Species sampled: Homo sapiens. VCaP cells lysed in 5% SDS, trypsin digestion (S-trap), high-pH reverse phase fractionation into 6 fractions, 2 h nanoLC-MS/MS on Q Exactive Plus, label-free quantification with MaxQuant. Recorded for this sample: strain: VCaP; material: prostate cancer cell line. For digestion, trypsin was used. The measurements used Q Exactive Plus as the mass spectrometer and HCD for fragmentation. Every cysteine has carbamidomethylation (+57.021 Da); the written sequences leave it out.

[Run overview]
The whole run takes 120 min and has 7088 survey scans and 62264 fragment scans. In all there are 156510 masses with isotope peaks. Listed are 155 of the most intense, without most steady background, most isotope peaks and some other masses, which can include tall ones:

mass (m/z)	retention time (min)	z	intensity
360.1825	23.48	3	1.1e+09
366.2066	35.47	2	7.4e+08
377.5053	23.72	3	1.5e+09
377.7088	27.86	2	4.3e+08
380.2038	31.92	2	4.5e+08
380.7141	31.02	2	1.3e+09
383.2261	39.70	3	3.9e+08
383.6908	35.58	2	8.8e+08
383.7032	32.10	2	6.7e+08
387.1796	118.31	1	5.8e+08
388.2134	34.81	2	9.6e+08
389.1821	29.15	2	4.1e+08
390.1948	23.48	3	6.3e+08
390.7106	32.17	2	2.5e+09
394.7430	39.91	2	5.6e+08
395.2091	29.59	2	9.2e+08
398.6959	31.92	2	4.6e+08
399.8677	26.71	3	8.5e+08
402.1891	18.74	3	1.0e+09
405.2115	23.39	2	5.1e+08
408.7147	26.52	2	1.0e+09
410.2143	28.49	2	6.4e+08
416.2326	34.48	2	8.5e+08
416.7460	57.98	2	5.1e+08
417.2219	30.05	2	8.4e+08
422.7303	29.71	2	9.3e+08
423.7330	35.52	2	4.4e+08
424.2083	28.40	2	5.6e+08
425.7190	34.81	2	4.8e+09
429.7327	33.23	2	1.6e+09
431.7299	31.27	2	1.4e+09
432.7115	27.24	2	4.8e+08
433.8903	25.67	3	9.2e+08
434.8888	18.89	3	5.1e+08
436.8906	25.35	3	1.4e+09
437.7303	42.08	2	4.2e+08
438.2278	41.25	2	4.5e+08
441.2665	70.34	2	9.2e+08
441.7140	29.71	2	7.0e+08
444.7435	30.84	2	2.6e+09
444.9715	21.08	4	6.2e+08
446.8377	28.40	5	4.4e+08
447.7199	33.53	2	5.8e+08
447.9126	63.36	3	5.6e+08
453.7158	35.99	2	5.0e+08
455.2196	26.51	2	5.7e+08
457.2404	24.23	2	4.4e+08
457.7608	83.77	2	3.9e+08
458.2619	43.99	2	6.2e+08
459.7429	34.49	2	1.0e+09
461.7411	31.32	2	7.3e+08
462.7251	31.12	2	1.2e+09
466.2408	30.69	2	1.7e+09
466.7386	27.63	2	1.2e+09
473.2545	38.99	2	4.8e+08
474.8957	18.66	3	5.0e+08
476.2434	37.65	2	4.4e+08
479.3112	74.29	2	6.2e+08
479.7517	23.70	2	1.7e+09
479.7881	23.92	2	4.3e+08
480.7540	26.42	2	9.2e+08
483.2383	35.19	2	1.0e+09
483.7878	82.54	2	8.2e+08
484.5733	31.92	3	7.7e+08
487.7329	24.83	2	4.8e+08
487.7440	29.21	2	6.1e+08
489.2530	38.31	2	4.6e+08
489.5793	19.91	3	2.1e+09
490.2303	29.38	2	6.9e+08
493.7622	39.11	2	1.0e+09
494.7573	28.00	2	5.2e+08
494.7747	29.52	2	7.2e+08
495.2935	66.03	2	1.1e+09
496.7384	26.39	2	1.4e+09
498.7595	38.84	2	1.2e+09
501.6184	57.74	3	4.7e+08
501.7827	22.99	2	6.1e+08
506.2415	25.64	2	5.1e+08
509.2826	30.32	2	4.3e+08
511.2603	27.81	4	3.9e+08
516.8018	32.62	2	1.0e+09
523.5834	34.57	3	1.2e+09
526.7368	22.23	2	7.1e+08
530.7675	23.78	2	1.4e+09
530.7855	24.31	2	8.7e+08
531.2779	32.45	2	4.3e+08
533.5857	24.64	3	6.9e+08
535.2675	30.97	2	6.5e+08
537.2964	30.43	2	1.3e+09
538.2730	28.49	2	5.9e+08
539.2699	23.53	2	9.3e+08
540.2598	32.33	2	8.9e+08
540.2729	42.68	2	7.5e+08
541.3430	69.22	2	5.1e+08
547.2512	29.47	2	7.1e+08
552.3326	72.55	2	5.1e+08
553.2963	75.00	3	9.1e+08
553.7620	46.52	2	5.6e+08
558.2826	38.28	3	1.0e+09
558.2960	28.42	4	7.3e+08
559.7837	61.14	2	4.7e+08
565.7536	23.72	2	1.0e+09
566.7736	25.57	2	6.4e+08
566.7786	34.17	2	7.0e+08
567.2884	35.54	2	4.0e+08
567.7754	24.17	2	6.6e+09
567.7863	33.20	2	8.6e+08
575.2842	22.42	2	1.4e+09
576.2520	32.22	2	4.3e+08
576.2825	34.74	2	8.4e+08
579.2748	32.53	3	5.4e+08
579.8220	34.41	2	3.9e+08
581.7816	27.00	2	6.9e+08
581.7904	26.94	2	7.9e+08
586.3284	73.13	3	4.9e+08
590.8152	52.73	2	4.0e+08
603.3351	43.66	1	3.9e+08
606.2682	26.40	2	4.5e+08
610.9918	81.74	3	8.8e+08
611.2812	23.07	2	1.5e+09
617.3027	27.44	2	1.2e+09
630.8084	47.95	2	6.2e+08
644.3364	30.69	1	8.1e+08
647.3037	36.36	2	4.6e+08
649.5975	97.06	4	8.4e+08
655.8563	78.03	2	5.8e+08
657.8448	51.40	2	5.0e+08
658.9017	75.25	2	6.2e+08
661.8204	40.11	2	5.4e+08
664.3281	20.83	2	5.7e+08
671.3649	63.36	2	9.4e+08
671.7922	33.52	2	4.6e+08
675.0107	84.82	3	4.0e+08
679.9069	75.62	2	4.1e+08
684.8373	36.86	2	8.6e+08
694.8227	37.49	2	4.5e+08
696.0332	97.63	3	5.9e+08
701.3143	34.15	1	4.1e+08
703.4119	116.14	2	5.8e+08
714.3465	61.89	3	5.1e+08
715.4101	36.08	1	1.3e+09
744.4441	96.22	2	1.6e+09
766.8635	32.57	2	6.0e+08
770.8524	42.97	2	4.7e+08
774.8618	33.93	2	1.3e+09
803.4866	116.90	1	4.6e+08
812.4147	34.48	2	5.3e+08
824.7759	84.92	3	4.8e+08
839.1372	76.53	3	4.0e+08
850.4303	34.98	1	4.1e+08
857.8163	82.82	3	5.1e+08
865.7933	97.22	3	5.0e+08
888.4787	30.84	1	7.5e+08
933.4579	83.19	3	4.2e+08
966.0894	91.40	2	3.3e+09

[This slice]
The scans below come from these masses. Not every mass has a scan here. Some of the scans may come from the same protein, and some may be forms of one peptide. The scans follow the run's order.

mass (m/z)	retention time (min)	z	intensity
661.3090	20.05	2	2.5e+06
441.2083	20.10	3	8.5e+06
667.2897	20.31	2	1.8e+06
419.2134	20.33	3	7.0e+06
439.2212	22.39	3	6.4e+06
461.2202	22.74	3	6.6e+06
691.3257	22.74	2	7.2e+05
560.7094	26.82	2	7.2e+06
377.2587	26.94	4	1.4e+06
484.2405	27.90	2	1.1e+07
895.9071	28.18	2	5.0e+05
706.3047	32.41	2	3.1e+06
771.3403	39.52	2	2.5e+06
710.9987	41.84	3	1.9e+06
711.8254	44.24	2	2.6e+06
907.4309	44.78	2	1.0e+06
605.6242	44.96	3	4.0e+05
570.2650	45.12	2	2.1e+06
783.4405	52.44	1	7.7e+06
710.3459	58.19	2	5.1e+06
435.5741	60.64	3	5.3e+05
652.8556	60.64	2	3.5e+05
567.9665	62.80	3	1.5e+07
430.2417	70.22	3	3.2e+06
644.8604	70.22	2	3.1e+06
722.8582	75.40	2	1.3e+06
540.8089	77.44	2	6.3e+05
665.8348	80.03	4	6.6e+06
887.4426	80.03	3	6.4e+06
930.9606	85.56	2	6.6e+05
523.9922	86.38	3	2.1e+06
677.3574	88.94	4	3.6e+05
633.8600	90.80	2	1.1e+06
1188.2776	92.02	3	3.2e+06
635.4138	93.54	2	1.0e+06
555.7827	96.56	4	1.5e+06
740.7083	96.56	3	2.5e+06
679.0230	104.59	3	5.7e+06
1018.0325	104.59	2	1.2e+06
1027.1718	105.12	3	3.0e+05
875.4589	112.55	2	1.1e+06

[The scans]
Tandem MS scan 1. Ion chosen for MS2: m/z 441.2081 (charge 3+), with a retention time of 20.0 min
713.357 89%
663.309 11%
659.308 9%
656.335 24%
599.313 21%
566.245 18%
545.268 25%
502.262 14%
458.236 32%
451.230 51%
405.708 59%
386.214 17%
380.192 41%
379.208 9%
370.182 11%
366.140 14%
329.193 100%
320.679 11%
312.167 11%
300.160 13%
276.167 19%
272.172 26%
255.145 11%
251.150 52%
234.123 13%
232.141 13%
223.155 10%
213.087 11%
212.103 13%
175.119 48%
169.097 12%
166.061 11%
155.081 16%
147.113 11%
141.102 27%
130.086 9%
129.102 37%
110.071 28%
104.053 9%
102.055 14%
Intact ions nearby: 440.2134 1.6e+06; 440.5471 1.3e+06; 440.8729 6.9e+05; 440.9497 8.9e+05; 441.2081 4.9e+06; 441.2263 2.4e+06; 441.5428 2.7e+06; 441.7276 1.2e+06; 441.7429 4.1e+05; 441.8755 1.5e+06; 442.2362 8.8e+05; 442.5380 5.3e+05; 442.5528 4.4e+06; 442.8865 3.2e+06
Top hit: LHEAPDNSEGPR, probability 0.99
Fragment ions: y3 = 329.193, b2 = 251.150, b4 = 451.230, y1 = 175.119, b3 = 380.192, y4 = 458.236, imm(H) = 110.071, internal AP-CO = 141.102, y2 = 272.172, y5 = 545.268, internal GP = 155.081, imm(E) = 102.055, internal AP = 169.097, internal PD = 213.087, y3-NH3 = 312.167, y2-NH3 = 255.145, b6 = 663.309, a2 = 223.155, y6 = 659.308

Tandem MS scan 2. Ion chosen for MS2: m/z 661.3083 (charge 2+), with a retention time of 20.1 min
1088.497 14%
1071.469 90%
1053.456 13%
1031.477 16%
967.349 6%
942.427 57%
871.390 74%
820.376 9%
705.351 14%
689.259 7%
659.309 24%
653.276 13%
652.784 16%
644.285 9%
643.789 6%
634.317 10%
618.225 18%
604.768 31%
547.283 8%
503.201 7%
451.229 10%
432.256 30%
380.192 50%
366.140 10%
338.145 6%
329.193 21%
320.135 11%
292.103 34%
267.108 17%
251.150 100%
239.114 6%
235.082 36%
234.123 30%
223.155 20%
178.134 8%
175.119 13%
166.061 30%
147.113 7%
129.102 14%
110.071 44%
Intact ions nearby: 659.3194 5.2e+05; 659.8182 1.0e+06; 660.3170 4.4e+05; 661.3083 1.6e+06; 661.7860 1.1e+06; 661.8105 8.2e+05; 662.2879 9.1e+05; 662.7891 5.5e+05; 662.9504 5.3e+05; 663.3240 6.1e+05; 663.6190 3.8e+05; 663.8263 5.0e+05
The same neutral mass as scan 1, in a different charge state and at about the same time. Shared peaks include that scan's b2, b3, b4, y1, y3 and y6.
Top hit: LHEAPDNSEGPR, probability 0.99
Fragment ions: b2 = 251.150, y10 = 1071.469, y8 = 871.390, y9 = 942.427, b3 = 380.192, imm(H) = 110.071, y11++ = 604.768, y6 = 659.309, y3 = 329.193, a2 = 223.155, internal HE = 267.108, y10-H2O = 1053.456, y1 = 175.119, internal HEA-H2O = 320.135, b4 = 451.229, internal HEA = 338.145, internal HE-CO = 239.114

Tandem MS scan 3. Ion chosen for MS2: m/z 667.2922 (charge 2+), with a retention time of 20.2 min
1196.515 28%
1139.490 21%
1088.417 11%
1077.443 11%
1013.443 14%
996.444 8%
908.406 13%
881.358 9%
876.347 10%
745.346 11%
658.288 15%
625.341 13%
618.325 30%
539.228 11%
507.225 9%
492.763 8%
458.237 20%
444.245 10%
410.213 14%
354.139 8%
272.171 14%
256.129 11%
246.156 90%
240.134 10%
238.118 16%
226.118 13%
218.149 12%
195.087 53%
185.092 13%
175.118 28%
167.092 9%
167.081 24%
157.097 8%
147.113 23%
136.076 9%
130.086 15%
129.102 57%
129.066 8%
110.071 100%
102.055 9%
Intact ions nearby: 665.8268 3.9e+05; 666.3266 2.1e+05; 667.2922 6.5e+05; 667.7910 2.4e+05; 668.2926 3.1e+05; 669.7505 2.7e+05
Top hit: HGSGSYGTEPDAR, probability 0.99
Fragment ions: imm(H) = 110.071, y2 = 246.156, b2 = 195.087, y12 = 1196.515, y1 = 175.118, y11 = 1139.490, y4 = 458.237, parent-H2O++ = 658.288, y8 = 908.406, b11 = 1088.417, y7 = 745.346, b9 = 876.347, imm(Y) = 136.076, imm(E) = 102.055, a2 = 167.092

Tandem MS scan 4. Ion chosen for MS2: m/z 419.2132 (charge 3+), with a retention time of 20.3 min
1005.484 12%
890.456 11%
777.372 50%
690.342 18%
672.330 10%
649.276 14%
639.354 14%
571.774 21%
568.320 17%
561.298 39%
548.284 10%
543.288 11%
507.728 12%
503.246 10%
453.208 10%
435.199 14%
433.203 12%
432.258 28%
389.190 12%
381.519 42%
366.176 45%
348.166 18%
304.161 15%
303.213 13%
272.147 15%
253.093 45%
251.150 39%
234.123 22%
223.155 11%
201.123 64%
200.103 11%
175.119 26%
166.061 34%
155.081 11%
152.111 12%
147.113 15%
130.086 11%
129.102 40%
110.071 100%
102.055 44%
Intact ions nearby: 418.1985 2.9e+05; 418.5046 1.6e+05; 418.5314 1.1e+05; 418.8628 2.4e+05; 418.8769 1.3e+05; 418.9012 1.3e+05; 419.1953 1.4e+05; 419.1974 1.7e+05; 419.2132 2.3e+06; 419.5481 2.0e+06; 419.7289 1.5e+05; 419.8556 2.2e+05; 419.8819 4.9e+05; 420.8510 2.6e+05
Top hit: IHDISEEERK, probability 0.99
Fragment ions: imm(H) = 110.071, internal IS = 201.123, y6 = 777.372, b3 = 366.176, internal HD = 253.093, imm(E) = 102.055, y9+++ = 381.519, y1-H2O = 129.102, b2 = 251.150, y4 = 561.298, y3 = 432.258, y9++ = 571.774, y5 = 690.342, y4-H2O++ = 272.147, y1 = 147.113, y2 = 303.213, y6++ = 389.190, y2++ = 152.111, y8 = 1005.484, y7 = 890.456, y1-NH3 = 130.086, y4-H2O = 543.288, a2 = 223.155, y8++ = 503.246, b5-H2O = 548.284, internal HDIS = 453.208, y5-H2O = 672.330

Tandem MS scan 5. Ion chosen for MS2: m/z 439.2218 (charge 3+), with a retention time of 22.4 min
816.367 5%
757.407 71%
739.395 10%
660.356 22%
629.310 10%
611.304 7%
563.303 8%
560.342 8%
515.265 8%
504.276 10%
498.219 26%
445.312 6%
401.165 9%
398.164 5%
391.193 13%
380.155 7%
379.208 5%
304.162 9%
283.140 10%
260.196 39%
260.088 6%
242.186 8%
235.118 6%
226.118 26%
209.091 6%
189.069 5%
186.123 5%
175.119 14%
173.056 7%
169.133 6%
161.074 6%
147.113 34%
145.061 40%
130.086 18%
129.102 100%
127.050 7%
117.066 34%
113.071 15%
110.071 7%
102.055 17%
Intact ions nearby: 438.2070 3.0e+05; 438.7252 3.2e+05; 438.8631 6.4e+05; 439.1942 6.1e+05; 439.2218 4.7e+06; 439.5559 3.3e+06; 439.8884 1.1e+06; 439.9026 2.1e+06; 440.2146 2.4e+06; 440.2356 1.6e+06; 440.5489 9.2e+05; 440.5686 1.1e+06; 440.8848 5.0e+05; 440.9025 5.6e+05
Top hit: SGN(+0.98)GNKPPSTDLK, probability 0.95
Fragment ions: y1-H2O = 129.102, y7 = 757.407, b2 = 145.061, y2 = 260.196, y1 = 147.113, a2 = 117.066, internal PPSTD = 498.219, y6 = 660.356, y1-NH3 = 130.086, y7-H2O = 739.395, internal PSTD = 401.165, y5 = 563.303, y2-H2O = 242.186, internal PPSTDL = 611.304, b2-H2O = 127.050, internal GN(+0.98) = 173.056, b3 = 260.088, y7++ = 379.208

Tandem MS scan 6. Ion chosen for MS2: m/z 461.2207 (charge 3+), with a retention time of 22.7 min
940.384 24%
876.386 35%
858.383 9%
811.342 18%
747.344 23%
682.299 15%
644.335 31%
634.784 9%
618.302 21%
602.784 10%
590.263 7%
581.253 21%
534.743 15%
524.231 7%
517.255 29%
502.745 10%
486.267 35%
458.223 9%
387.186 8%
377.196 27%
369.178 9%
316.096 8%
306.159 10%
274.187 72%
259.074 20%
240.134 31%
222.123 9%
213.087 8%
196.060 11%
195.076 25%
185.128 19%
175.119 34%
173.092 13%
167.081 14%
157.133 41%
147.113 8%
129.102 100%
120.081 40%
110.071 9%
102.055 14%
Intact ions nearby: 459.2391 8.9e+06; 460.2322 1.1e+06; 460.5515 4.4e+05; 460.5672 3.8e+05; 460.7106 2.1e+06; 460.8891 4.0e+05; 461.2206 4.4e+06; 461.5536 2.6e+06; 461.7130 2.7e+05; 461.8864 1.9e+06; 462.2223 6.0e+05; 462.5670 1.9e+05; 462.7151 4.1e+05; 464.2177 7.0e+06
Top hit: LAEKEETGM(+15.99)AMR, probability 0.98
Fragment ions: a2 = 157.133, y8-CH4SO = 876.386, y1 = 175.119, y5-CH4SO = 517.255, y3 = 377.196, y8 = 940.384, y7-CH4SO = 747.344, y6-CH4SO = 618.302, y5 = 581.253, b2 = 185.128, y7 = 811.342, y9++ = 534.743, y6 = 682.299, imm(E) = 102.055, y9-CH4SO++ = 502.745, y2 = 306.159, y11-CH4SO++ = 602.784, internal AEKE = 458.223, internal EKE-H2O = 369.178, y11++ = 634.784, internal EKE = 387.186, y10-H2O++ = 590.263, y4 = 524.231

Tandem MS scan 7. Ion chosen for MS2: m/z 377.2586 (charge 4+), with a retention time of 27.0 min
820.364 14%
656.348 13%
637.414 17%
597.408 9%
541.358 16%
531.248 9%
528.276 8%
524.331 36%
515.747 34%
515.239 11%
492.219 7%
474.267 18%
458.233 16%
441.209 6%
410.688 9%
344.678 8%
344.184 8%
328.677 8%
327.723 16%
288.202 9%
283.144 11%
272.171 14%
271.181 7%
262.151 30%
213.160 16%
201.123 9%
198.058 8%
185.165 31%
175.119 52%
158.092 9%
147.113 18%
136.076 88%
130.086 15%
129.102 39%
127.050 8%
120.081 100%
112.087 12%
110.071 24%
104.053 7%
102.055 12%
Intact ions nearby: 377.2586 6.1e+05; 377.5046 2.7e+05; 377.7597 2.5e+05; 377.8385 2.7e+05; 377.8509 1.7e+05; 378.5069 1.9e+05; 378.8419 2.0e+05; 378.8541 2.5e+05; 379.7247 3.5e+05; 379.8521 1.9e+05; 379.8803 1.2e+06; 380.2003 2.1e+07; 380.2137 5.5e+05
Top hit: VLRLLRTLRPLR, probability 0.90
Fragment ions: y1 = 175.119, y4-NH3 = 524.331, a2 = 185.165, y5-NH3 = 637.414, y5++ = 327.723, b2 = 213.160, y4 = 541.358, imm(R-NH3) = 112.087, y1-NH3 = 158.092, y2 = 288.202, y4++ = 271.181

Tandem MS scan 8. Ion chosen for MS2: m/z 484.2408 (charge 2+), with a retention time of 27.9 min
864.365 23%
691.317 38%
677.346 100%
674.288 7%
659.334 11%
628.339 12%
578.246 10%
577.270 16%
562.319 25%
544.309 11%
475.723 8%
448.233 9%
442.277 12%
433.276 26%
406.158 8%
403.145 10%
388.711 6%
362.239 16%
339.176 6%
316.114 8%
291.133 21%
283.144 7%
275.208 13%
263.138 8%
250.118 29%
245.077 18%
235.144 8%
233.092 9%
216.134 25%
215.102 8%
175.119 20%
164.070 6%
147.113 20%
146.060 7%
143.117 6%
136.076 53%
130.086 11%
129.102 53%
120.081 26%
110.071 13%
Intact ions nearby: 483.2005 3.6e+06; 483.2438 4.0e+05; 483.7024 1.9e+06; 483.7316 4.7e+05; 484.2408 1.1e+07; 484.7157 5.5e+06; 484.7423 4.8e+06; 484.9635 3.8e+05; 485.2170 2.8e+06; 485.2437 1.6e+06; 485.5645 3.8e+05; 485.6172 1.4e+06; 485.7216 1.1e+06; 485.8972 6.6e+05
Top hit: (+27.99)-YVDEASKK, probability 0.80
Fragment ions: y6 = 677.346, y1-H2O = 129.102, imm(Y) = 136.076, y4 = 433.276, internal SK = 216.134, y5 = 562.319, b2 = 291.133, y1 = 147.113, internal DE = 245.077, y3 = 362.239, y2 = 275.208, y6-H2O = 659.334, y1-NH3 = 130.086, y5-H2O = 544.309, internal DEAS = 403.145, parent-NH3++ = 475.723, a2 = 263.138, internal VD = 215.102, internal DEA = 316.114, b3 = 406.158, a1 = 164.070, y6++ = 339.176, y7++ = 388.711

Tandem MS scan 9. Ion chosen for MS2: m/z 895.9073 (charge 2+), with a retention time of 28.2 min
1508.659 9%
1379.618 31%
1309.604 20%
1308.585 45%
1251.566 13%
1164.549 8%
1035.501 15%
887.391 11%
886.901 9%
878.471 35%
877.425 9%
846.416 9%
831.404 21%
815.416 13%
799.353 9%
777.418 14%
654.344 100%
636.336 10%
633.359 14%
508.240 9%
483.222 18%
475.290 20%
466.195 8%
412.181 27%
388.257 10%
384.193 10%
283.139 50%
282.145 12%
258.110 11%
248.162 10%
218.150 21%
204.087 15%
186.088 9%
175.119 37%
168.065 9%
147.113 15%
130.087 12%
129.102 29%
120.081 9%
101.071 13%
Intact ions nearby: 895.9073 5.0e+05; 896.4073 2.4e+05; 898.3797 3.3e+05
Top hit: PGQEAGSEEEGSSASGLAK, probability 0.99
Fragment ions: b3 = 283.139, y14 = 1308.585, y15 = 1379.618, y1-H2O = 129.102, b4 = 412.181, y2 = 218.150, y5 = 475.290, b5 = 483.222, y11 = 1035.501, y1 = 147.113, y9 = 777.418, y7 = 633.359, imm(Q) = 101.071, y13 = 1251.566, y1-NH3 = 130.087, parent-NH3++ = 887.391, internal QE = 258.110, y4 = 388.257, internal GQ = 186.088, parent-H2O++ = 886.901, y16 = 1508.659, y12 = 1164.549, b5-NH3 = 466.195

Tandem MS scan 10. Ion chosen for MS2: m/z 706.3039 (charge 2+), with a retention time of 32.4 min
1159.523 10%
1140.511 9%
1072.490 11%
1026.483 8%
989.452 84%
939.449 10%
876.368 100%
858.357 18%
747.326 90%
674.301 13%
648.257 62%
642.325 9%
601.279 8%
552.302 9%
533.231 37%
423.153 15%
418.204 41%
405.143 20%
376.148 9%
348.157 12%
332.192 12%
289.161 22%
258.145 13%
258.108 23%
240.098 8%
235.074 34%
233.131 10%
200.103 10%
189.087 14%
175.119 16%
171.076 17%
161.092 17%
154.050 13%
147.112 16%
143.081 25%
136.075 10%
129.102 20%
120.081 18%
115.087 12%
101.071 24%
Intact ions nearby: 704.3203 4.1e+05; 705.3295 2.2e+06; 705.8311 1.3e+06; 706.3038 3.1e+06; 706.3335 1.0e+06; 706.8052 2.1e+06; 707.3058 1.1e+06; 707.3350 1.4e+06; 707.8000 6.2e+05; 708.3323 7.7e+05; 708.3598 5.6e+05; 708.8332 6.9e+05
Top hit: TSSM(+15.99)LEVDDEGGR, probability 0.99
Fragment ions: y8 = 876.368, y7 = 747.326, y9 = 989.452, y6 = 648.257, y4 = 418.204, y5 = 533.231, internal SM(+15.99) = 235.074, b3-H2O = 258.108, y3 = 289.161, b4-H2O = 405.143, y8-H2O = 858.357, b2-H2O = 171.076, a2 = 161.092, y1 = 175.119, b4 = 423.153, b2 = 189.087, parent-CH4SO++ = 674.301, internal SM(+15.99)L = 348.157, y10-CH4SO = 1072.490, y11-CH4SO = 1159.523, b6-CH4SO = 601.279

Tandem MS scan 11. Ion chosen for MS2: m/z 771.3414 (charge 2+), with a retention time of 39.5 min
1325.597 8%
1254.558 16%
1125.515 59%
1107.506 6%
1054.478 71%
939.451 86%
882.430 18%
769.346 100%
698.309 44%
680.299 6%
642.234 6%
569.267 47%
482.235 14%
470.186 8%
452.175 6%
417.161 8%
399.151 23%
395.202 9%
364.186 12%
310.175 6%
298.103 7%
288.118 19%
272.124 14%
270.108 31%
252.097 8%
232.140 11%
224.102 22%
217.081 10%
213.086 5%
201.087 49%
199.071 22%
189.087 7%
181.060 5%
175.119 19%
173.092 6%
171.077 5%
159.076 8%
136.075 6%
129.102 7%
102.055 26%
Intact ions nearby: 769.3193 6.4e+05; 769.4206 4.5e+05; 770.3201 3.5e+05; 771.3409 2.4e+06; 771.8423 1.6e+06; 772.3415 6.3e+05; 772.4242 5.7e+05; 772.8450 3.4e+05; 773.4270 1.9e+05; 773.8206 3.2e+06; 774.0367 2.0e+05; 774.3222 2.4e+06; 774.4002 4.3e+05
Top hit: ESAEADGLAESSYGR, probability 0.99
Fragment ions: y7 = 769.346, y9 = 939.451, y10 = 1054.478, y11 = 1125.515, internal AE = 201.087, y5 = 569.267, y6 = 698.309, b3-H2O = 270.108, a1 = 102.055, b4-H2O = 399.151, b2-H2O = 199.071, b3 = 288.118, y1 = 175.119, y8 = 882.430, y12 = 1254.558, internal AEA = 272.124, y4 = 482.235, y2 = 232.140, b2 = 217.081, y3 = 395.202, b5-H2O = 470.186, internal SA = 159.076, y13 = 1325.597, b4 = 417.161, a2 = 189.087, internal AE-CO = 173.092, b7-H2O = 642.234, y6-H2O = 680.299, imm(Y) = 136.075, y11-H2O = 1107.506

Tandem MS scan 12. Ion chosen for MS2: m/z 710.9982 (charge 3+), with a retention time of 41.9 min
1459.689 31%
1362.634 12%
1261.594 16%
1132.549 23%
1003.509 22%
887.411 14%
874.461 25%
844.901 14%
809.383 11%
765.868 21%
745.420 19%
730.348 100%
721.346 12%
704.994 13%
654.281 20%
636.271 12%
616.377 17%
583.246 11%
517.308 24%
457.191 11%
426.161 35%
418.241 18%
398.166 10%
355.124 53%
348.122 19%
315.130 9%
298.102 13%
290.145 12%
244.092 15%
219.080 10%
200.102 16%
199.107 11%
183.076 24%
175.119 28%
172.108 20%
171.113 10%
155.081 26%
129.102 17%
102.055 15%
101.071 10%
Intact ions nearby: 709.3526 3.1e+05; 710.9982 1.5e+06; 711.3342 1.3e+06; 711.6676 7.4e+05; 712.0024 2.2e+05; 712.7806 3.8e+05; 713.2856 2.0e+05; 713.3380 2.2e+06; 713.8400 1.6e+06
Top hit: QADGAASAPTEEEEEVVKDR, probability 0.99
Fragment ions: y12++ = 730.348, b4-NH3 = 355.124, b5-NH3 = 426.161, y12 = 1459.689, y1 = 175.119, y7 = 874.461, b2-NH3 = 183.076, y4 = 517.308, y9 = 1132.549, y8 = 1003.509, y13++ = 765.868, b8-H2O = 654.281, a2 = 172.108, y6 = 745.420, y3 = 418.241, y5 = 616.377, b2 = 200.102, y10 = 1261.594, imm(E) = 102.055, internal ADG = 244.092, y15++ = 844.901, b3-NH3 = 298.102, parent-H2O+++ = 704.994, y12-H2O++ = 721.346, y11 = 1362.634, y2 = 290.145, y14++ = 809.383, internal PT = 199.107, internal PTEE = 457.191, b7-H2O = 583.246, internal PT-CO = 171.113, a1 = 101.071, b3 = 315.130

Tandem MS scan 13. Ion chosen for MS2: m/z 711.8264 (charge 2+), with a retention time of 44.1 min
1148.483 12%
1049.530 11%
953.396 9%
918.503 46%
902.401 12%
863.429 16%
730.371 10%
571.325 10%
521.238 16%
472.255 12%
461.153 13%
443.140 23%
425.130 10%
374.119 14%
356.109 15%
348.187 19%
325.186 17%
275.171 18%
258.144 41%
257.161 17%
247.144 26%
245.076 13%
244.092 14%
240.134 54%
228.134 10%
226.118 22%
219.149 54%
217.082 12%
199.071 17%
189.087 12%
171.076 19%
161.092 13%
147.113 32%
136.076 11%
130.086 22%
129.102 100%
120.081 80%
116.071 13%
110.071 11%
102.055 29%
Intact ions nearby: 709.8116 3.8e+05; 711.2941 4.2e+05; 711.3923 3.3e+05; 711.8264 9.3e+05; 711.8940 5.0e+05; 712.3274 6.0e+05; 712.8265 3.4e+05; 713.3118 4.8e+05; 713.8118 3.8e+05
Top hit: (+27.99)-ESESVDKVMDQK, probability 0.35
Fragment ions: y1-H2O = 129.102, y2-NH3 = 258.144, y1 = 147.113, imm(E) = 102.055, b4-H2O = 443.140, y1-NH3 = 130.086, y2 = 275.171, y2-H2O = 257.161, y7 = 863.429, y4 = 521.238, b3-H2O = 356.109, b3 = 374.119, b4 = 461.153, b2 = 245.076, b10 = 1148.483, b8 = 902.401, a2 = 217.082, y9 = 1049.530

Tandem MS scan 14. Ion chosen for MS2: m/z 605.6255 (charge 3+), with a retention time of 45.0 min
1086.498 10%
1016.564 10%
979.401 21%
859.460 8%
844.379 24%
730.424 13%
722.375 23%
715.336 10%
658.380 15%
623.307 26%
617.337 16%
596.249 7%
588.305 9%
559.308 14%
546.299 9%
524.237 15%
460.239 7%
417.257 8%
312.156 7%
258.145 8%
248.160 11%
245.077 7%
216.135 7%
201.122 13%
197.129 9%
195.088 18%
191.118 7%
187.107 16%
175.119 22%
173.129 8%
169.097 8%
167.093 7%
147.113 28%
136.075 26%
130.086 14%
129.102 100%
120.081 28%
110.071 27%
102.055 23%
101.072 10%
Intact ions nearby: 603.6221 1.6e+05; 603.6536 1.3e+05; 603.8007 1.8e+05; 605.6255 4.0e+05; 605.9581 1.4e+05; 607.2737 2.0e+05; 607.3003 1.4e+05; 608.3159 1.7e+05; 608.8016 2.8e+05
Top hit: SKFEENEDIVVM(+15.99)ETK selected as M+1, probability 0.99
Fragment ions: y1-H2O = 129.102, imm(F) = 120.081, y1 = 147.113, y5 = 623.307, y6 = 722.375, imm(E) = 102.055, b8 = 979.401, y4 = 524.237, y6-CH4SO = 658.380, y1-NH3 = 130.086, y5-CH4SO = 559.308, y2 = 248.160, y4-CH4SO = 460.239, b2 = 216.135, y5++ = 312.156

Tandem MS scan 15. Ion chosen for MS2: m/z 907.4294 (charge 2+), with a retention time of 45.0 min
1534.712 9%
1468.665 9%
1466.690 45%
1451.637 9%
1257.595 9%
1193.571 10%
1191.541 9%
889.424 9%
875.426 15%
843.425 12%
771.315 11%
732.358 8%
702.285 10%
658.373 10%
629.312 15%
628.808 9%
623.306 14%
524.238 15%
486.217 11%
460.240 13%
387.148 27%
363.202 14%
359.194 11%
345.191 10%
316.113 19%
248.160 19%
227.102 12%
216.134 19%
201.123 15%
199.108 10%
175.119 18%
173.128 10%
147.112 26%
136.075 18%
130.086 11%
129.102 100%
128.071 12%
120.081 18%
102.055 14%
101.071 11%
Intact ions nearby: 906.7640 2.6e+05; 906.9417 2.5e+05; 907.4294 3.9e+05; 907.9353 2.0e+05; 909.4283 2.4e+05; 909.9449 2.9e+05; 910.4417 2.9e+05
Top hit: SKFEENEDIVVM(+15.99)ETK, probability 0.99
Fragment ions: y1-H2O = 129.102, y1 = 147.112, y2 = 248.160, b2 = 216.134, imm(F) = 120.081, parent-CH4SO++ = 875.426, y4 = 524.238, b3 = 363.202, y5 = 623.306, imm(E) = 102.055, y4-CH4SO = 460.240, y3-H2O = 359.194, y1-NH3 = 130.086, y6-CH4SO = 658.373, b3-H2O = 345.191, y10 = 1193.571, b2-NH3 = 199.108, b10 = 1191.541

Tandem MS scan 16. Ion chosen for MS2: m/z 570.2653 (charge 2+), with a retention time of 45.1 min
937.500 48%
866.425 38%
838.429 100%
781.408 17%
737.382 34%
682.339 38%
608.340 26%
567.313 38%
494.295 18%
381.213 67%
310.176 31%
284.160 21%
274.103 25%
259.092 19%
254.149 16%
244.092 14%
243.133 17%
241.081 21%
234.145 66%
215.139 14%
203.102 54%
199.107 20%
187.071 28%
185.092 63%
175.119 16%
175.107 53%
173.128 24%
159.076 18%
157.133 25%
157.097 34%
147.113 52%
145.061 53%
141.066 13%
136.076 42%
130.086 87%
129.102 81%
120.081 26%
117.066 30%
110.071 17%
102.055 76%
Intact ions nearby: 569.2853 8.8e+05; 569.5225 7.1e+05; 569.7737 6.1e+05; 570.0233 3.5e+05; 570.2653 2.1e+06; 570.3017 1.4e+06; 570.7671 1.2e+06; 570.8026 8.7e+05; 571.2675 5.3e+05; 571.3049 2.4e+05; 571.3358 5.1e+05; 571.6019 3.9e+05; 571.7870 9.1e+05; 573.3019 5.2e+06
Top hit: SGEEENIFSK, probability 0.99
Fragment ions: y1-NH3 = 130.086, y1-H2O = 129.102, imm(E) = 102.055, y3 = 381.213, y2 = 234.145, b2 = 145.061, y1 = 147.113, y7 = 866.425, y6 = 737.382, a2 = 117.066, y5 = 608.340, imm(F) = 120.081, b3 = 274.103, y4 = 494.295
Probable second peptide in the scan: TTVGVDGSLYK (2+, m/z 570.30): b2 = 203.102, y2 = 310.176, y5 = 567.313, y6 = 682.339, y7 = 781.408, y8 = 838.429, y9 = 937.500

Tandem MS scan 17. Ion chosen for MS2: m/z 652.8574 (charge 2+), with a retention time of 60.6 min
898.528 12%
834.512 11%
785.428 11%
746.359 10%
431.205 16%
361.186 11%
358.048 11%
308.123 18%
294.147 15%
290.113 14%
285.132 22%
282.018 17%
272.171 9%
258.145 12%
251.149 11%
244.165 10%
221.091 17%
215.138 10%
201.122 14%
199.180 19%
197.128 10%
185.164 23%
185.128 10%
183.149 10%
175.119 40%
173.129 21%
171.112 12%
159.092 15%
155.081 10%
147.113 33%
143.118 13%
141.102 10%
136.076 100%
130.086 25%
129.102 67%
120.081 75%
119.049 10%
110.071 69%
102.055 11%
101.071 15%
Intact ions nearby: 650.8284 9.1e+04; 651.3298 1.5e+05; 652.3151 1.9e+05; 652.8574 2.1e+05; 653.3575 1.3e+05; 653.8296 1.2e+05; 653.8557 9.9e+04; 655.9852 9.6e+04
Top hit: YGSVIQLLHM(+15.99)K, probability 0.99
Fragment ions: imm(Y) = 136.076, imm(H) = 110.071, y1-H2O = 129.102, y1 = 147.113, y1-NH3 = 130.086, b3 = 308.123, b2 = 221.091, y3 = 431.205, imm(Q) = 101.071, y2 = 294.147, b3-H2O = 290.113, y6 = 785.428, y7-CH4SO = 834.512

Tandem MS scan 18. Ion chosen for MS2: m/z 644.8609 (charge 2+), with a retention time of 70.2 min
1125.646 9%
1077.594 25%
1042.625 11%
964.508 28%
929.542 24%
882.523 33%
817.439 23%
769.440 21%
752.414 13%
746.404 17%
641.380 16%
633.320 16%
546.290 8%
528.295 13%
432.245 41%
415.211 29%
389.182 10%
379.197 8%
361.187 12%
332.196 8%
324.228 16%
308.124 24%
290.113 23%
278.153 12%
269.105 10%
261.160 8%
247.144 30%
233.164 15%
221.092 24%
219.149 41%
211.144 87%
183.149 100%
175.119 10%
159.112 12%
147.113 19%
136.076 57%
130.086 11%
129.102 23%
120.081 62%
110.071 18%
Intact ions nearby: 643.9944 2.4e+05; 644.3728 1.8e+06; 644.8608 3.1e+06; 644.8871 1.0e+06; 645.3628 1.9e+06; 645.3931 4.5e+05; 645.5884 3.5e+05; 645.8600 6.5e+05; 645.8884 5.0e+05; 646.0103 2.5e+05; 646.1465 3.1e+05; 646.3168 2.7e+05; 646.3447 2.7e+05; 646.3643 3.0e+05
Compared with scan 17, this peptide measures about 15.99 Da lighter. Shared peaks include scan 17's b2, b3 and y1. Shifted by that mass: scan 17's y2 to 278.153, y3 to 415.211, y6 to 769.440.
Top hit: YGSVIQLLHMK, probability 0.99
Fragment ions: imm(Y) = 136.076, y7 = 882.523, y3 = 415.211, b2 = 221.092, b3 = 308.124, y1-H2O = 129.102, b3-H2O = 290.113, y6 = 769.440, y1 = 147.113, imm(H) = 110.071, y5 = 641.380, y6-NH3 = 752.414, y4 = 528.295, y2 = 278.153, y1-NH3 = 130.086, b4-H2O = 389.182, y10 = 1125.646

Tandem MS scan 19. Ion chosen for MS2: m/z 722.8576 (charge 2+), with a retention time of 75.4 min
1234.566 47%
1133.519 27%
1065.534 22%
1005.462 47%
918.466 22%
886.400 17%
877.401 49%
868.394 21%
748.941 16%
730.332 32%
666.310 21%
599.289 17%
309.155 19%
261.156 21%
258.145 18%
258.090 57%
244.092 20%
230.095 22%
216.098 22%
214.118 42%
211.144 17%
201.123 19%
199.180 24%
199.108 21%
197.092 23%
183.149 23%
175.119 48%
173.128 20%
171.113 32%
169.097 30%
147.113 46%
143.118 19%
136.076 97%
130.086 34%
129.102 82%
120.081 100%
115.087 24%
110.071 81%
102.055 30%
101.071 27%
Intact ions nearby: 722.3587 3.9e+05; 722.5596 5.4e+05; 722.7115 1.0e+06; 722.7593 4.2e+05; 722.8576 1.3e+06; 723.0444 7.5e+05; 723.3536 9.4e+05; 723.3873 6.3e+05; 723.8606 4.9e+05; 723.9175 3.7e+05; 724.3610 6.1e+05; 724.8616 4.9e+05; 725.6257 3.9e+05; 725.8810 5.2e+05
Top hit: IPTQQFMNYFR, probability 0.99
Fragment ions: imm(F) = 120.081, imm(Y) = 136.076, y6 = 877.401, y1 = 175.119, y7 = 1005.462, y9 = 1234.566, y5 = 730.332, imm(Q) = 101.071, y8 = 1133.519, a2 = 183.149, y10++ = 666.310, y4 = 599.289, b2 = 211.144

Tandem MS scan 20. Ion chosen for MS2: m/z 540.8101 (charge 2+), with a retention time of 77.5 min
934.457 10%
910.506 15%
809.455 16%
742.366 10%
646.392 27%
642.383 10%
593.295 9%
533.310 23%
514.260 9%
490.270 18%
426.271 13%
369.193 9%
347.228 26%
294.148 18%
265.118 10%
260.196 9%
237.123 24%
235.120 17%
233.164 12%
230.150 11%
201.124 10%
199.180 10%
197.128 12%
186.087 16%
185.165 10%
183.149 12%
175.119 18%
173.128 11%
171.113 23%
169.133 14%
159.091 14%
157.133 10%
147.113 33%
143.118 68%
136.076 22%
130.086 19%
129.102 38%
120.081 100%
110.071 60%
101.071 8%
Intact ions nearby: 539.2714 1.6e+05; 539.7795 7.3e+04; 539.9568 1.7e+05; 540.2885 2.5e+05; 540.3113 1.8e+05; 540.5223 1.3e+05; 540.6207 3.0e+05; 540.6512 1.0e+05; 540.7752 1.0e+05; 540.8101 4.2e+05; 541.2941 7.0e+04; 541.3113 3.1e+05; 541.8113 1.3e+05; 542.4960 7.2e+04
Top hit: GLTYLWSLK, probability 0.99
Fragment ions: a2 = 143.118, y1-H2O = 129.102, y1 = 147.113, y5 = 646.392, y3 = 347.228, y4 = 533.310, b2 = 171.113, imm(Y) = 136.076, y1-NH3 = 130.086, y6 = 809.455, y7 = 910.506, imm(W) = 159.091, y2 = 260.196

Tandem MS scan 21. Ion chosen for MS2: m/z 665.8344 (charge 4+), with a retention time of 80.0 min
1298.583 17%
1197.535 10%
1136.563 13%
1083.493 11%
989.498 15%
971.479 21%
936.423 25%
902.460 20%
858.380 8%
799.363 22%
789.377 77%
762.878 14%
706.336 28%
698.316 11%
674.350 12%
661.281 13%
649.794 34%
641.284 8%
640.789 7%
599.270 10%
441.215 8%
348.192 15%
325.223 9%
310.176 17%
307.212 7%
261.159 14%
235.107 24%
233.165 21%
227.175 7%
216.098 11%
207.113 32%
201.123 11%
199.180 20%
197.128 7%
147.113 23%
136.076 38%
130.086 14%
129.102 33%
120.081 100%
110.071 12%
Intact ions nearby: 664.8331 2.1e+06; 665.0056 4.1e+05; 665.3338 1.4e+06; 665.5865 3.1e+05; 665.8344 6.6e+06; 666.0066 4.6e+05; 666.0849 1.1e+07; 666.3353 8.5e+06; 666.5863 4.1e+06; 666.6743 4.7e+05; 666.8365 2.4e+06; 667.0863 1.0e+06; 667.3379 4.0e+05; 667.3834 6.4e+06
Top hit: KPVEGYDISFLITNFHTEQMYK, probability 0.99
Fragment ions: imm(F) = 120.081, b7 = 789.377, imm(Y) = 136.076, y10++ = 649.794, y1-H2O = 129.102, internal SF-CO = 207.113, y11++ = 706.336, y7 = 936.423, internal SF = 235.107, y1 = 147.113, y6 = 799.363, b9-H2O = 971.479, internal FL-CO = 233.165, internal LI-CO = 199.180, b8 = 902.460, y2 = 310.176, y10 = 1298.583, b9 = 989.498, internal ISF = 348.192, internal FL = 261.159, y12++ = 762.878, y1-NH3 = 130.086, internal PVEGYD = 661.281, b10 = 1136.563, imm(H) = 110.071, b6 = 674.350, y8 = 1083.493, internal IS = 201.123, internal TN = 216.098, y5 = 698.316, y9 = 1197.535, y9++ = 599.270, b3 = 325.223, y10-NH3++ = 641.284, y3 = 441.215, internal LI = 227.175, b3-H2O = 307.212, internal PV = 197.128, y10-H2O++ = 640.789

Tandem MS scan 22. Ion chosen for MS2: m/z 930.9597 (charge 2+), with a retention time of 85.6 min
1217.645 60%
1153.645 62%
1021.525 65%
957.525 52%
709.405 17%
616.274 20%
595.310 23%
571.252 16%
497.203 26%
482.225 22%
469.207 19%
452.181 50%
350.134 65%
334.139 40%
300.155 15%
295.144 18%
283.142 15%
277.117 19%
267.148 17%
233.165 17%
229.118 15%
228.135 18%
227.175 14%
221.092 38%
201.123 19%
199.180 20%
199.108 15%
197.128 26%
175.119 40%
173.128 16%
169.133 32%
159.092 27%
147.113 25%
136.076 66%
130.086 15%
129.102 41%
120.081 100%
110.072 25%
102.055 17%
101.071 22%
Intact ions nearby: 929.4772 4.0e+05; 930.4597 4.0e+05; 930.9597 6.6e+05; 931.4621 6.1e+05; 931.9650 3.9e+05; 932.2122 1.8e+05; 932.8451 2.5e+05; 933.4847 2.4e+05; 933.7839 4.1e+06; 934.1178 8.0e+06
Top hit: YGEFFPVPESILTSM(+15.99)K, probability 0.99
Fragment ions: imm(F) = 120.081, imm(Y) = 136.076, b3 = 350.134, y9 = 1021.525, y11-CH4SO = 1153.645, y11 = 1217.645, y9-CH4SO = 957.525, y1-H2O = 129.102, internal GEF = 334.139, b2 = 221.092, internal PV-CO = 169.133, b4 = 497.203, internal PV = 197.128, y1 = 147.113, y5 = 595.310, y4 = 482.225, internal IL-CO = 199.180, internal SI = 201.123, y2-NH3 = 277.117, a4 = 469.207, internal FF = 295.144, internal FF-CO = 267.148, imm(E) = 102.055, internal SI-CO = 173.128, y1-NH3 = 130.086, internal IL = 227.175

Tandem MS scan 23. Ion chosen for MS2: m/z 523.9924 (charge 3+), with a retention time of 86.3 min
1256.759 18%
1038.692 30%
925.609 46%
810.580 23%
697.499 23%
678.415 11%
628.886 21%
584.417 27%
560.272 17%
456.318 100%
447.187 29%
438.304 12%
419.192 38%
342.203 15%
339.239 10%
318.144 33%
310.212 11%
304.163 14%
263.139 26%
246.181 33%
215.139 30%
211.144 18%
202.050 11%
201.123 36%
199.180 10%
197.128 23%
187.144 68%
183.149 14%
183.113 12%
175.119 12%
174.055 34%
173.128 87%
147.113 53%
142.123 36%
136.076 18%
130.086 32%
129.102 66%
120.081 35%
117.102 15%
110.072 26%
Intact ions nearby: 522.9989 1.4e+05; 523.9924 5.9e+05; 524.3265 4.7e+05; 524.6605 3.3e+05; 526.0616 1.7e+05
Top hit: ITVW(+31.99)LDLLKPIVK, probability 0.90
Fragment ions: y4 = 456.318, internal TV-CO = 173.128, a2 = 187.144, y1-H2O = 129.102, y1 = 147.113, y8 = 925.609, internal TVW(+31.99) = 419.192, internal TV = 201.123, y2 = 246.181, internal VW(+31.99) = 318.144, y1-NH3 = 130.086, y9 = 1038.692, b2 = 215.139, internal W(+31.99)LD = 447.187, y5 = 584.417, y7 = 810.580, b2-H2O = 197.128, y6 = 697.499, y10++ = 628.886, internal PI = 211.144, y10 = 1256.759, internal W(+31.99)LDL = 560.272, internal LDL = 342.203, internal PI-CO = 183.149, y4-H2O = 438.304, internal TV-H2O = 183.113, y11++ = 678.415, internal PIV = 310.212, internal LKP = 339.239

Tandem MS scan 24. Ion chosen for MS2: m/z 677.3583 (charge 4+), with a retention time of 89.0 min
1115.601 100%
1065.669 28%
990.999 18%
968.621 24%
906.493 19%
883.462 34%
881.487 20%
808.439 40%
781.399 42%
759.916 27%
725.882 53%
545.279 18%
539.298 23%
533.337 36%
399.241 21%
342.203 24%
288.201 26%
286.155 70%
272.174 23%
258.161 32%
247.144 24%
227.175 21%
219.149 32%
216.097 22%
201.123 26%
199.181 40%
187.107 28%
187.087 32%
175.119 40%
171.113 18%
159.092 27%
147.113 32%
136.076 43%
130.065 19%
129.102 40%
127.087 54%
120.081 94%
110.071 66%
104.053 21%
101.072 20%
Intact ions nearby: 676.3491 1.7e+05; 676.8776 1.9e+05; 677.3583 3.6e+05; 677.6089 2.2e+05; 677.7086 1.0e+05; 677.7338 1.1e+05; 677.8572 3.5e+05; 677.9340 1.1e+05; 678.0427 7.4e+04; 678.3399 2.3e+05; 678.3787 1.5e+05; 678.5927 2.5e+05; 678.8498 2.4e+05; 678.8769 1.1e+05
Top hit: VWLIDVSQSVEPTHPHGLEFLFR, probability 0.90
Fragment ions: y9 = 1115.601, imm(F) = 120.081, b2 = 286.155, imm(H) = 110.071, y12++ = 725.882, y13-H2O++ = 781.399, internal LI-CO = 199.181, y1 = 175.119, y15++ = 883.462, a2 = 258.161, internal VS = 187.107, imm(W) = 159.092, internal LID = 342.203, internal SQ = 216.097, internal LI = 227.175, b3 = 399.241, y7 = 881.487, imm(Q) = 101.072, internal GL = 171.113, y17++ = 990.999

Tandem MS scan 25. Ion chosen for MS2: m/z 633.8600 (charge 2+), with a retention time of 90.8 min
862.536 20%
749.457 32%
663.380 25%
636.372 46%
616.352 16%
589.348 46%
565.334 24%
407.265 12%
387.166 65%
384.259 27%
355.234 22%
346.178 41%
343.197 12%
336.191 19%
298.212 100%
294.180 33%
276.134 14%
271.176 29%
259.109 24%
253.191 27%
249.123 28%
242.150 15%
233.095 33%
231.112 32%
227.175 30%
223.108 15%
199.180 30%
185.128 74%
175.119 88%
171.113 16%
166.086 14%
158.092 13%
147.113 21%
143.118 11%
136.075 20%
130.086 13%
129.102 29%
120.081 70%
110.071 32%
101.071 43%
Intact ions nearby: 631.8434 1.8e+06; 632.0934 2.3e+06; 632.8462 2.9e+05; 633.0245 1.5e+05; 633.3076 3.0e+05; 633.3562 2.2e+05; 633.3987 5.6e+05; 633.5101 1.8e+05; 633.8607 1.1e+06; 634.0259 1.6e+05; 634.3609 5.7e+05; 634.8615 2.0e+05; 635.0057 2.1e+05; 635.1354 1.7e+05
Top hit: EFQLLASALFK, probability 0.99
Fragment ions: internal LLA = 298.212, imm(F) = 120.081, b3-H2O = 387.166, y6 = 636.372, imm(Q) = 101.071, y2 = 294.180, y7 = 749.457, y1-H2O = 129.102, a2 = 249.123, y5 = 565.334, b2-H2O = 259.109, internal QLL = 355.234, y1 = 147.113, y8 = 862.536, y1-NH3 = 130.086, internal LASA = 343.197, y3 = 407.265

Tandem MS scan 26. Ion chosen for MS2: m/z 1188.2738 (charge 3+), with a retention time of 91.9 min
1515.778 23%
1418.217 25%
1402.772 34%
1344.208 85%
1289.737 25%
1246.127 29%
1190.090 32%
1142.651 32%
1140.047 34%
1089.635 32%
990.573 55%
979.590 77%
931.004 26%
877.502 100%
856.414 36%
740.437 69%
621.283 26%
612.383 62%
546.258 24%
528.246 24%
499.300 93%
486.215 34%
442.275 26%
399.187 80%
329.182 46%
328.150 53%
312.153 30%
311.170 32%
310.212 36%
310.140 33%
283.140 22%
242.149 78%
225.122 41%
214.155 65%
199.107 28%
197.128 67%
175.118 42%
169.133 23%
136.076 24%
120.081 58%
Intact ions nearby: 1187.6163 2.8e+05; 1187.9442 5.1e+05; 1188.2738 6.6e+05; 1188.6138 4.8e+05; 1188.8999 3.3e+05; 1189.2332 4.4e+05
Top hit: no reliable match

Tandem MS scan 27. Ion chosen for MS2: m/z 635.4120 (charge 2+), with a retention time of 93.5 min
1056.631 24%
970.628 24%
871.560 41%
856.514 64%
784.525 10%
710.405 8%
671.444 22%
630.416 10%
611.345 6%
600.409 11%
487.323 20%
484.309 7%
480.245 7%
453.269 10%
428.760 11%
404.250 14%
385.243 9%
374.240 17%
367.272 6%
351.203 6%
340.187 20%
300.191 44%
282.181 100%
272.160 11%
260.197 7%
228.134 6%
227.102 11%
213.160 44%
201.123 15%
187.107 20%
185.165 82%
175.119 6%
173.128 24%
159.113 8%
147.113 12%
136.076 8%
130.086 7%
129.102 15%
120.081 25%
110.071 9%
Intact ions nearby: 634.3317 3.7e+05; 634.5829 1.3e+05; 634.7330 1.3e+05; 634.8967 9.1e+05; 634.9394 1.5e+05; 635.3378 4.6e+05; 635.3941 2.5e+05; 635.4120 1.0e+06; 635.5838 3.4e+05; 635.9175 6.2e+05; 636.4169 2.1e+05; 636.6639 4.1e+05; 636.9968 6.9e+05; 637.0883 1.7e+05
Top hit: VSIVSLAILNLK, probability 0.99
Fragment ions: b3-H2O = 282.181, internal IV-CO = 185.165, b3 = 300.191, internal IV = 213.160, y8 = 871.560, y9 = 970.628, internal SI-CO = 173.128, y6 = 671.444, b2 = 187.107, y4 = 487.323, y3 = 374.240, internal SI = 201.123, y1-H2O = 129.102, y1 = 147.113, y5 = 600.409, internal SLA = 272.160, y7 = 784.525, internal SLAI = 385.243, a2 = 159.113, y2 = 260.197, y1-NH3 = 130.086, internal LN = 228.134

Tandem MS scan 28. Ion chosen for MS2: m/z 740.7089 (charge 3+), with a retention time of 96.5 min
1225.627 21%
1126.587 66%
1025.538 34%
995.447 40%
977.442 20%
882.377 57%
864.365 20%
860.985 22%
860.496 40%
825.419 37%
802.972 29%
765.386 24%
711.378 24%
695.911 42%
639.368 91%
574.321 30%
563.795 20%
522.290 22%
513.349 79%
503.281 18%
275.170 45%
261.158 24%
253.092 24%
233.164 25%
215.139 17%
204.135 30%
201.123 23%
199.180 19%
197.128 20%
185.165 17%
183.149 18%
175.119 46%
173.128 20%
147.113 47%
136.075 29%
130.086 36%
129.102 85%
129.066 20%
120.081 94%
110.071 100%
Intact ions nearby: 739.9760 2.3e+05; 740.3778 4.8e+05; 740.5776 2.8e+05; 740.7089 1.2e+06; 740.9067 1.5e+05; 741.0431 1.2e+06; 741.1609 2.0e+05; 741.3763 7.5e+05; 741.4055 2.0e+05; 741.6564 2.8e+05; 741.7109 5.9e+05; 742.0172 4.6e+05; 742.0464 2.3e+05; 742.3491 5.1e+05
Top hit: ECHGLVDALVTSINHALDAGK, probability 0.99
Fragment ions: imm(H) = 110.071, y1-H2O = 129.102, y11 = 1126.587, b8 = 882.377, y1 = 147.113, y3 = 275.170, b9 = 995.447, y8 = 825.419, y1-NH3 = 130.086, y10 = 1025.538, y6 = 574.321, y2 = 204.135, y7 = 711.378, internal VT = 201.123, b8-H2O = 864.365, internal AG = 129.066, b9-H2O = 977.442, y11++ = 563.795, internal VT-CO = 173.128, y5 = 503.281

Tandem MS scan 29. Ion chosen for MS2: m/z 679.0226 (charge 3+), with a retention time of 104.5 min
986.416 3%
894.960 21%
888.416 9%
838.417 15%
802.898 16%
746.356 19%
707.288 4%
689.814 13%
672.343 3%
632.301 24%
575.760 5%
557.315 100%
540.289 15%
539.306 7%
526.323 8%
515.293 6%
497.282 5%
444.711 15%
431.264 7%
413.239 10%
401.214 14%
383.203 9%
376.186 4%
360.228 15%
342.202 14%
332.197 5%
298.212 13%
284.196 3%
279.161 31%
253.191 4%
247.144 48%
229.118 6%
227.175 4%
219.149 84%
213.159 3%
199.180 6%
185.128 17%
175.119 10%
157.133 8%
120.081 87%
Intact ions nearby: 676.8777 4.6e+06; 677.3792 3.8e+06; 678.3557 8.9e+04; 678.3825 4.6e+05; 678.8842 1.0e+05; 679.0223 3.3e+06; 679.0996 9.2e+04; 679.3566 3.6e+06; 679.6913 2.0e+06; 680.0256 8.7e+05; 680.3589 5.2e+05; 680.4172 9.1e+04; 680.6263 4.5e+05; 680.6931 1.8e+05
Top hit: FVLALLDLFDSEDPRER, probability 0.99
Fragment ions: y4 = 557.315, imm(F) = 120.081, a2 = 219.149, b2 = 247.144, y4++ = 279.161, y10++ = 632.301, y15++ = 894.960, y12++ = 746.356, internal LA = 185.128, y13++ = 802.898, y14++ = 838.417, y7++ = 444.711, b3 = 360.228, y4-NH3 = 540.289, internal LLD = 342.202, y11++ = 689.814, internal LAL = 298.212, y1 = 175.119, internal ALLD = 413.239, internal PRE = 383.203, y7 = 888.416, internal LA-CO = 157.133, b4 = 431.264, y4-H2O = 539.306, internal LL-CO = 199.180, internal LD = 229.118, y9++ = 575.760, internal DLF = 376.186, internal LL = 227.175, y5 = 672.343, y8-NH3 = 986.416, internal VLA = 284.196, internal VL = 213.159

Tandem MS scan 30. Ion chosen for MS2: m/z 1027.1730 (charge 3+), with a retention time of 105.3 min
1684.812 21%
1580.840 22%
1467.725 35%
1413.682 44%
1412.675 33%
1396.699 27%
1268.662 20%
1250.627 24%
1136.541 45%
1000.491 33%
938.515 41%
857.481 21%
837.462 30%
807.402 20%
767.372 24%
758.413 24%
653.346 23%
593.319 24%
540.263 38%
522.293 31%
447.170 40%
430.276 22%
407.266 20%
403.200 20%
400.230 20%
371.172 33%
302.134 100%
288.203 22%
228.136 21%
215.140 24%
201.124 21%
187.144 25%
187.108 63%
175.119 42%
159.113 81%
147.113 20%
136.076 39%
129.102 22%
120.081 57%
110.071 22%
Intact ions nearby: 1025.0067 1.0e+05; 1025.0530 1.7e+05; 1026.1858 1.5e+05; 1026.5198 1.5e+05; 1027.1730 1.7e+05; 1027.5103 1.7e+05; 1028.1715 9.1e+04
Top hit: QFGMMQSQIGYDILAEDTITALLHNNR, probability 0.90
Fragment ions: imm(F) = 120.081, y1 = 175.119, y8 = 938.515, b4-NH3 = 447.170, imm(Y) = 136.076, y4 = 540.263, y26-NH3++ = 1467.725, y7 = 837.462, y12 = 1396.699, y11-NH3 = 1250.627, y5 = 653.346, y14 = 1580.840, imm(H) = 110.071, y3 = 403.200

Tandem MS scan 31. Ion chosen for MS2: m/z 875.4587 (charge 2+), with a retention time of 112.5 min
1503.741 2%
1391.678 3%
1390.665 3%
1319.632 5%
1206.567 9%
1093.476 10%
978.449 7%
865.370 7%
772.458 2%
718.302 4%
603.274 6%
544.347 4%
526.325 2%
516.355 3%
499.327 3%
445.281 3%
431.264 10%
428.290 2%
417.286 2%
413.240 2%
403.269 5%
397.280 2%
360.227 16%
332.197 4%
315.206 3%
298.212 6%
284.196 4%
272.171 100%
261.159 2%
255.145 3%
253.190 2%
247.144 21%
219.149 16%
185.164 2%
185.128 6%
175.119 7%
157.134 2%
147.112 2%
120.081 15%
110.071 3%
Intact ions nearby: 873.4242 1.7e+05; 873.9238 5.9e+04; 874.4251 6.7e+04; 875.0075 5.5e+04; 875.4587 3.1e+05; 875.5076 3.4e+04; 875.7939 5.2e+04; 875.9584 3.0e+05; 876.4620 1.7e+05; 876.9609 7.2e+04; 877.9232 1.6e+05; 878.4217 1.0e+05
Against scan 29, the neutral mass is about 285.14 Da lighter. Shared peaks include scan 29's b2, b3, b4 and y1. Moved by the same mass: that scan's y4 to 272.171 (y2 here), y7 to 603.274 (y5 here).
Top hit: FVLALLDLFDSEDPR, probability 0.99
Fragment ions: y2 = 272.171, b2 = 247.144, b3 = 360.227, a2 = 219.149, imm(F) = 120.081, y9 = 1093.476, b4 = 431.264, y10 = 1206.567, y7 = 865.370, y1 = 175.119, y8 = 978.449, internal LA = 185.128, y5 = 603.274, internal LAL = 298.212, y11 = 1319.632, a4 = 403.269, b5 = 544.347, y6 = 718.302, internal VLA = 284.196, y2-NH3 = 255.145, a5 = 516.355, internal VLAL = 397.280, b7 = 772.458, internal LA-CO = 157.134, internal LF = 261.159, internal ALLD = 413.240

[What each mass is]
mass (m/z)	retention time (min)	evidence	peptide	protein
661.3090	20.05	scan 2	LHEAPDNSEGPR	MTCL2
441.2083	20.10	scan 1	LHEAPDNSEGPR	MTCL2
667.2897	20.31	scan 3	HGSGSYGTEPDAR	BAIAP2L2
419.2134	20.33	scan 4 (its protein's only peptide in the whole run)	IHDISEEERK	PRDM10 (rests on one peptide)
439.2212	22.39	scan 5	SGN(+0.98)GNKPPSTDLK	RAB13
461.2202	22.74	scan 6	LAEKEETGM(+15.99)AMR	TGM2
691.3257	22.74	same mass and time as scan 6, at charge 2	LAEKEETGM(+15.99)AMR	TGM2
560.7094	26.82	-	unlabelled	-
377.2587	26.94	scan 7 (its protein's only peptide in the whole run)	VLRLLRTLRPLR	CACNA1G (or a close relative) (rests on one peptide)
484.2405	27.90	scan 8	(+27.99)-YVDEASKK (uncertain)	RPS16, if the peptide is right
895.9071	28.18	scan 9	PGQEAGSEEEGSSASGLAK	CLUH
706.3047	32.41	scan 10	TSSM(+15.99)LEVDDEGGR	ITPR3
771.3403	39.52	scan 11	ESAEADGLAESSYGR	MTCL2
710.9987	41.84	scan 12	QADGAASAPTEEEEEVVKDR	FARP1
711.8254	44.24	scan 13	(+27.99)-ESESVDKVMDQK (only a guess)	HNRNPD, if the peptide is right
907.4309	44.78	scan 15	SKFEENEDIVVM(+15.99)ETK	ITPR3
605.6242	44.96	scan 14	SKFEENEDIVVM(+15.99)ETK selected as M+1	ITPR3
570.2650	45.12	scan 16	SGEEENIFSK	PDE3B
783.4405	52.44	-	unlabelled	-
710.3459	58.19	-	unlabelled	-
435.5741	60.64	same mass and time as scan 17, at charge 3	YGSVIQLLHM(+15.99)K	ITPR3
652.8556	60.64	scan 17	YGSVIQLLHM(+15.99)K	ITPR3
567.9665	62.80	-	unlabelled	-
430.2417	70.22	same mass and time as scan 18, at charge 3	YGSVIQLLHMK	ITPR3
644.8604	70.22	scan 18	YGSVIQLLHMK	ITPR3
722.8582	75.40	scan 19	IPTQQFMNYFR	PDE3B
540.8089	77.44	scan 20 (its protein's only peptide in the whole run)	GLTYLWSLK	MAP2K5 (rests on one peptide)
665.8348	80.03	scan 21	KPVEGYDISFLITNFHTEQMYK	ARPC4
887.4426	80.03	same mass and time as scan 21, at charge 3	KPVEGYDISFLITNFHTEQMYK	ARPC4
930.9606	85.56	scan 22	YGEFFPVPESILTSM(+15.99)K	WARS2
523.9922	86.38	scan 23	ITVW(+31.99)LDLLKPIVK	FARP1
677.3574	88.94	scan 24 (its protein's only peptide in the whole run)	VWLIDVSQSVEPTHPHGLEFLFR	RIOK3 (rests on one peptide)
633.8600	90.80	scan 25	EFQLLASALFK	MKLN1
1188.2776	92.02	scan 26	unlabelled	-
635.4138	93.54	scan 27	VSIVSLAILNLK	ACOX3
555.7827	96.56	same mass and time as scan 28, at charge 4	ECHGLVDALVTSINHALDAGK	PKP3
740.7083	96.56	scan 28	ECHGLVDALVTSINHALDAGK	PKP3
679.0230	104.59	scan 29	FVLALLDLFDSEDPRER	PPP2R5D
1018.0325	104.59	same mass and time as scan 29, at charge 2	FVLALLDLFDSEDPRER	PPP2R5D
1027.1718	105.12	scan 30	QFGMMQSQIGYDILAEDTITALLHNNR	ITPR3
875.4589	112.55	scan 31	FVLALLDLFDSEDPR	PPP2R5D

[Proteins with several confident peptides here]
- Scans 1, 2 and 11: 2 peptides of Microtubule cross-linking factor 2 (MTCL2, O94964). These scans cover residues 694-705 and 1289-1303 of its 1661 residues.
- Scans 10, 14, 15, 17, 18 and 30: 4 peptides of Inositol 1,4,5-trisphosphate-gated calcium channel ITPR3 (ITPR3, Q14573). These scans cover residues 118-128, 577-603, 954-968 and 1041-1053 of its 2671 residues.
- Scans 12 and 23: 2 peptides of FERM, ARHGEF and pleckstrin domain-containing protein 1 (FARP1, Q9Y4F1). These scans cover residues 91-103 and 439-458 of its 1045 residues.
- Scans 16 and 19: 2 peptides of cGMP-inhibited 3',5'-cyclic phosphodiesterase 3B (PDE3B, Q13370). These scans cover residues 602-611 and 715-725 of its 1112 residues.
- Scans 29 and 31: 2 peptides of Serine/threonine-protein phosphatase 2A 56 kDa regulatory subunit delta isoform (PPP2R5D, Q14738). These scans cover residues 239-255 of its 602 residues.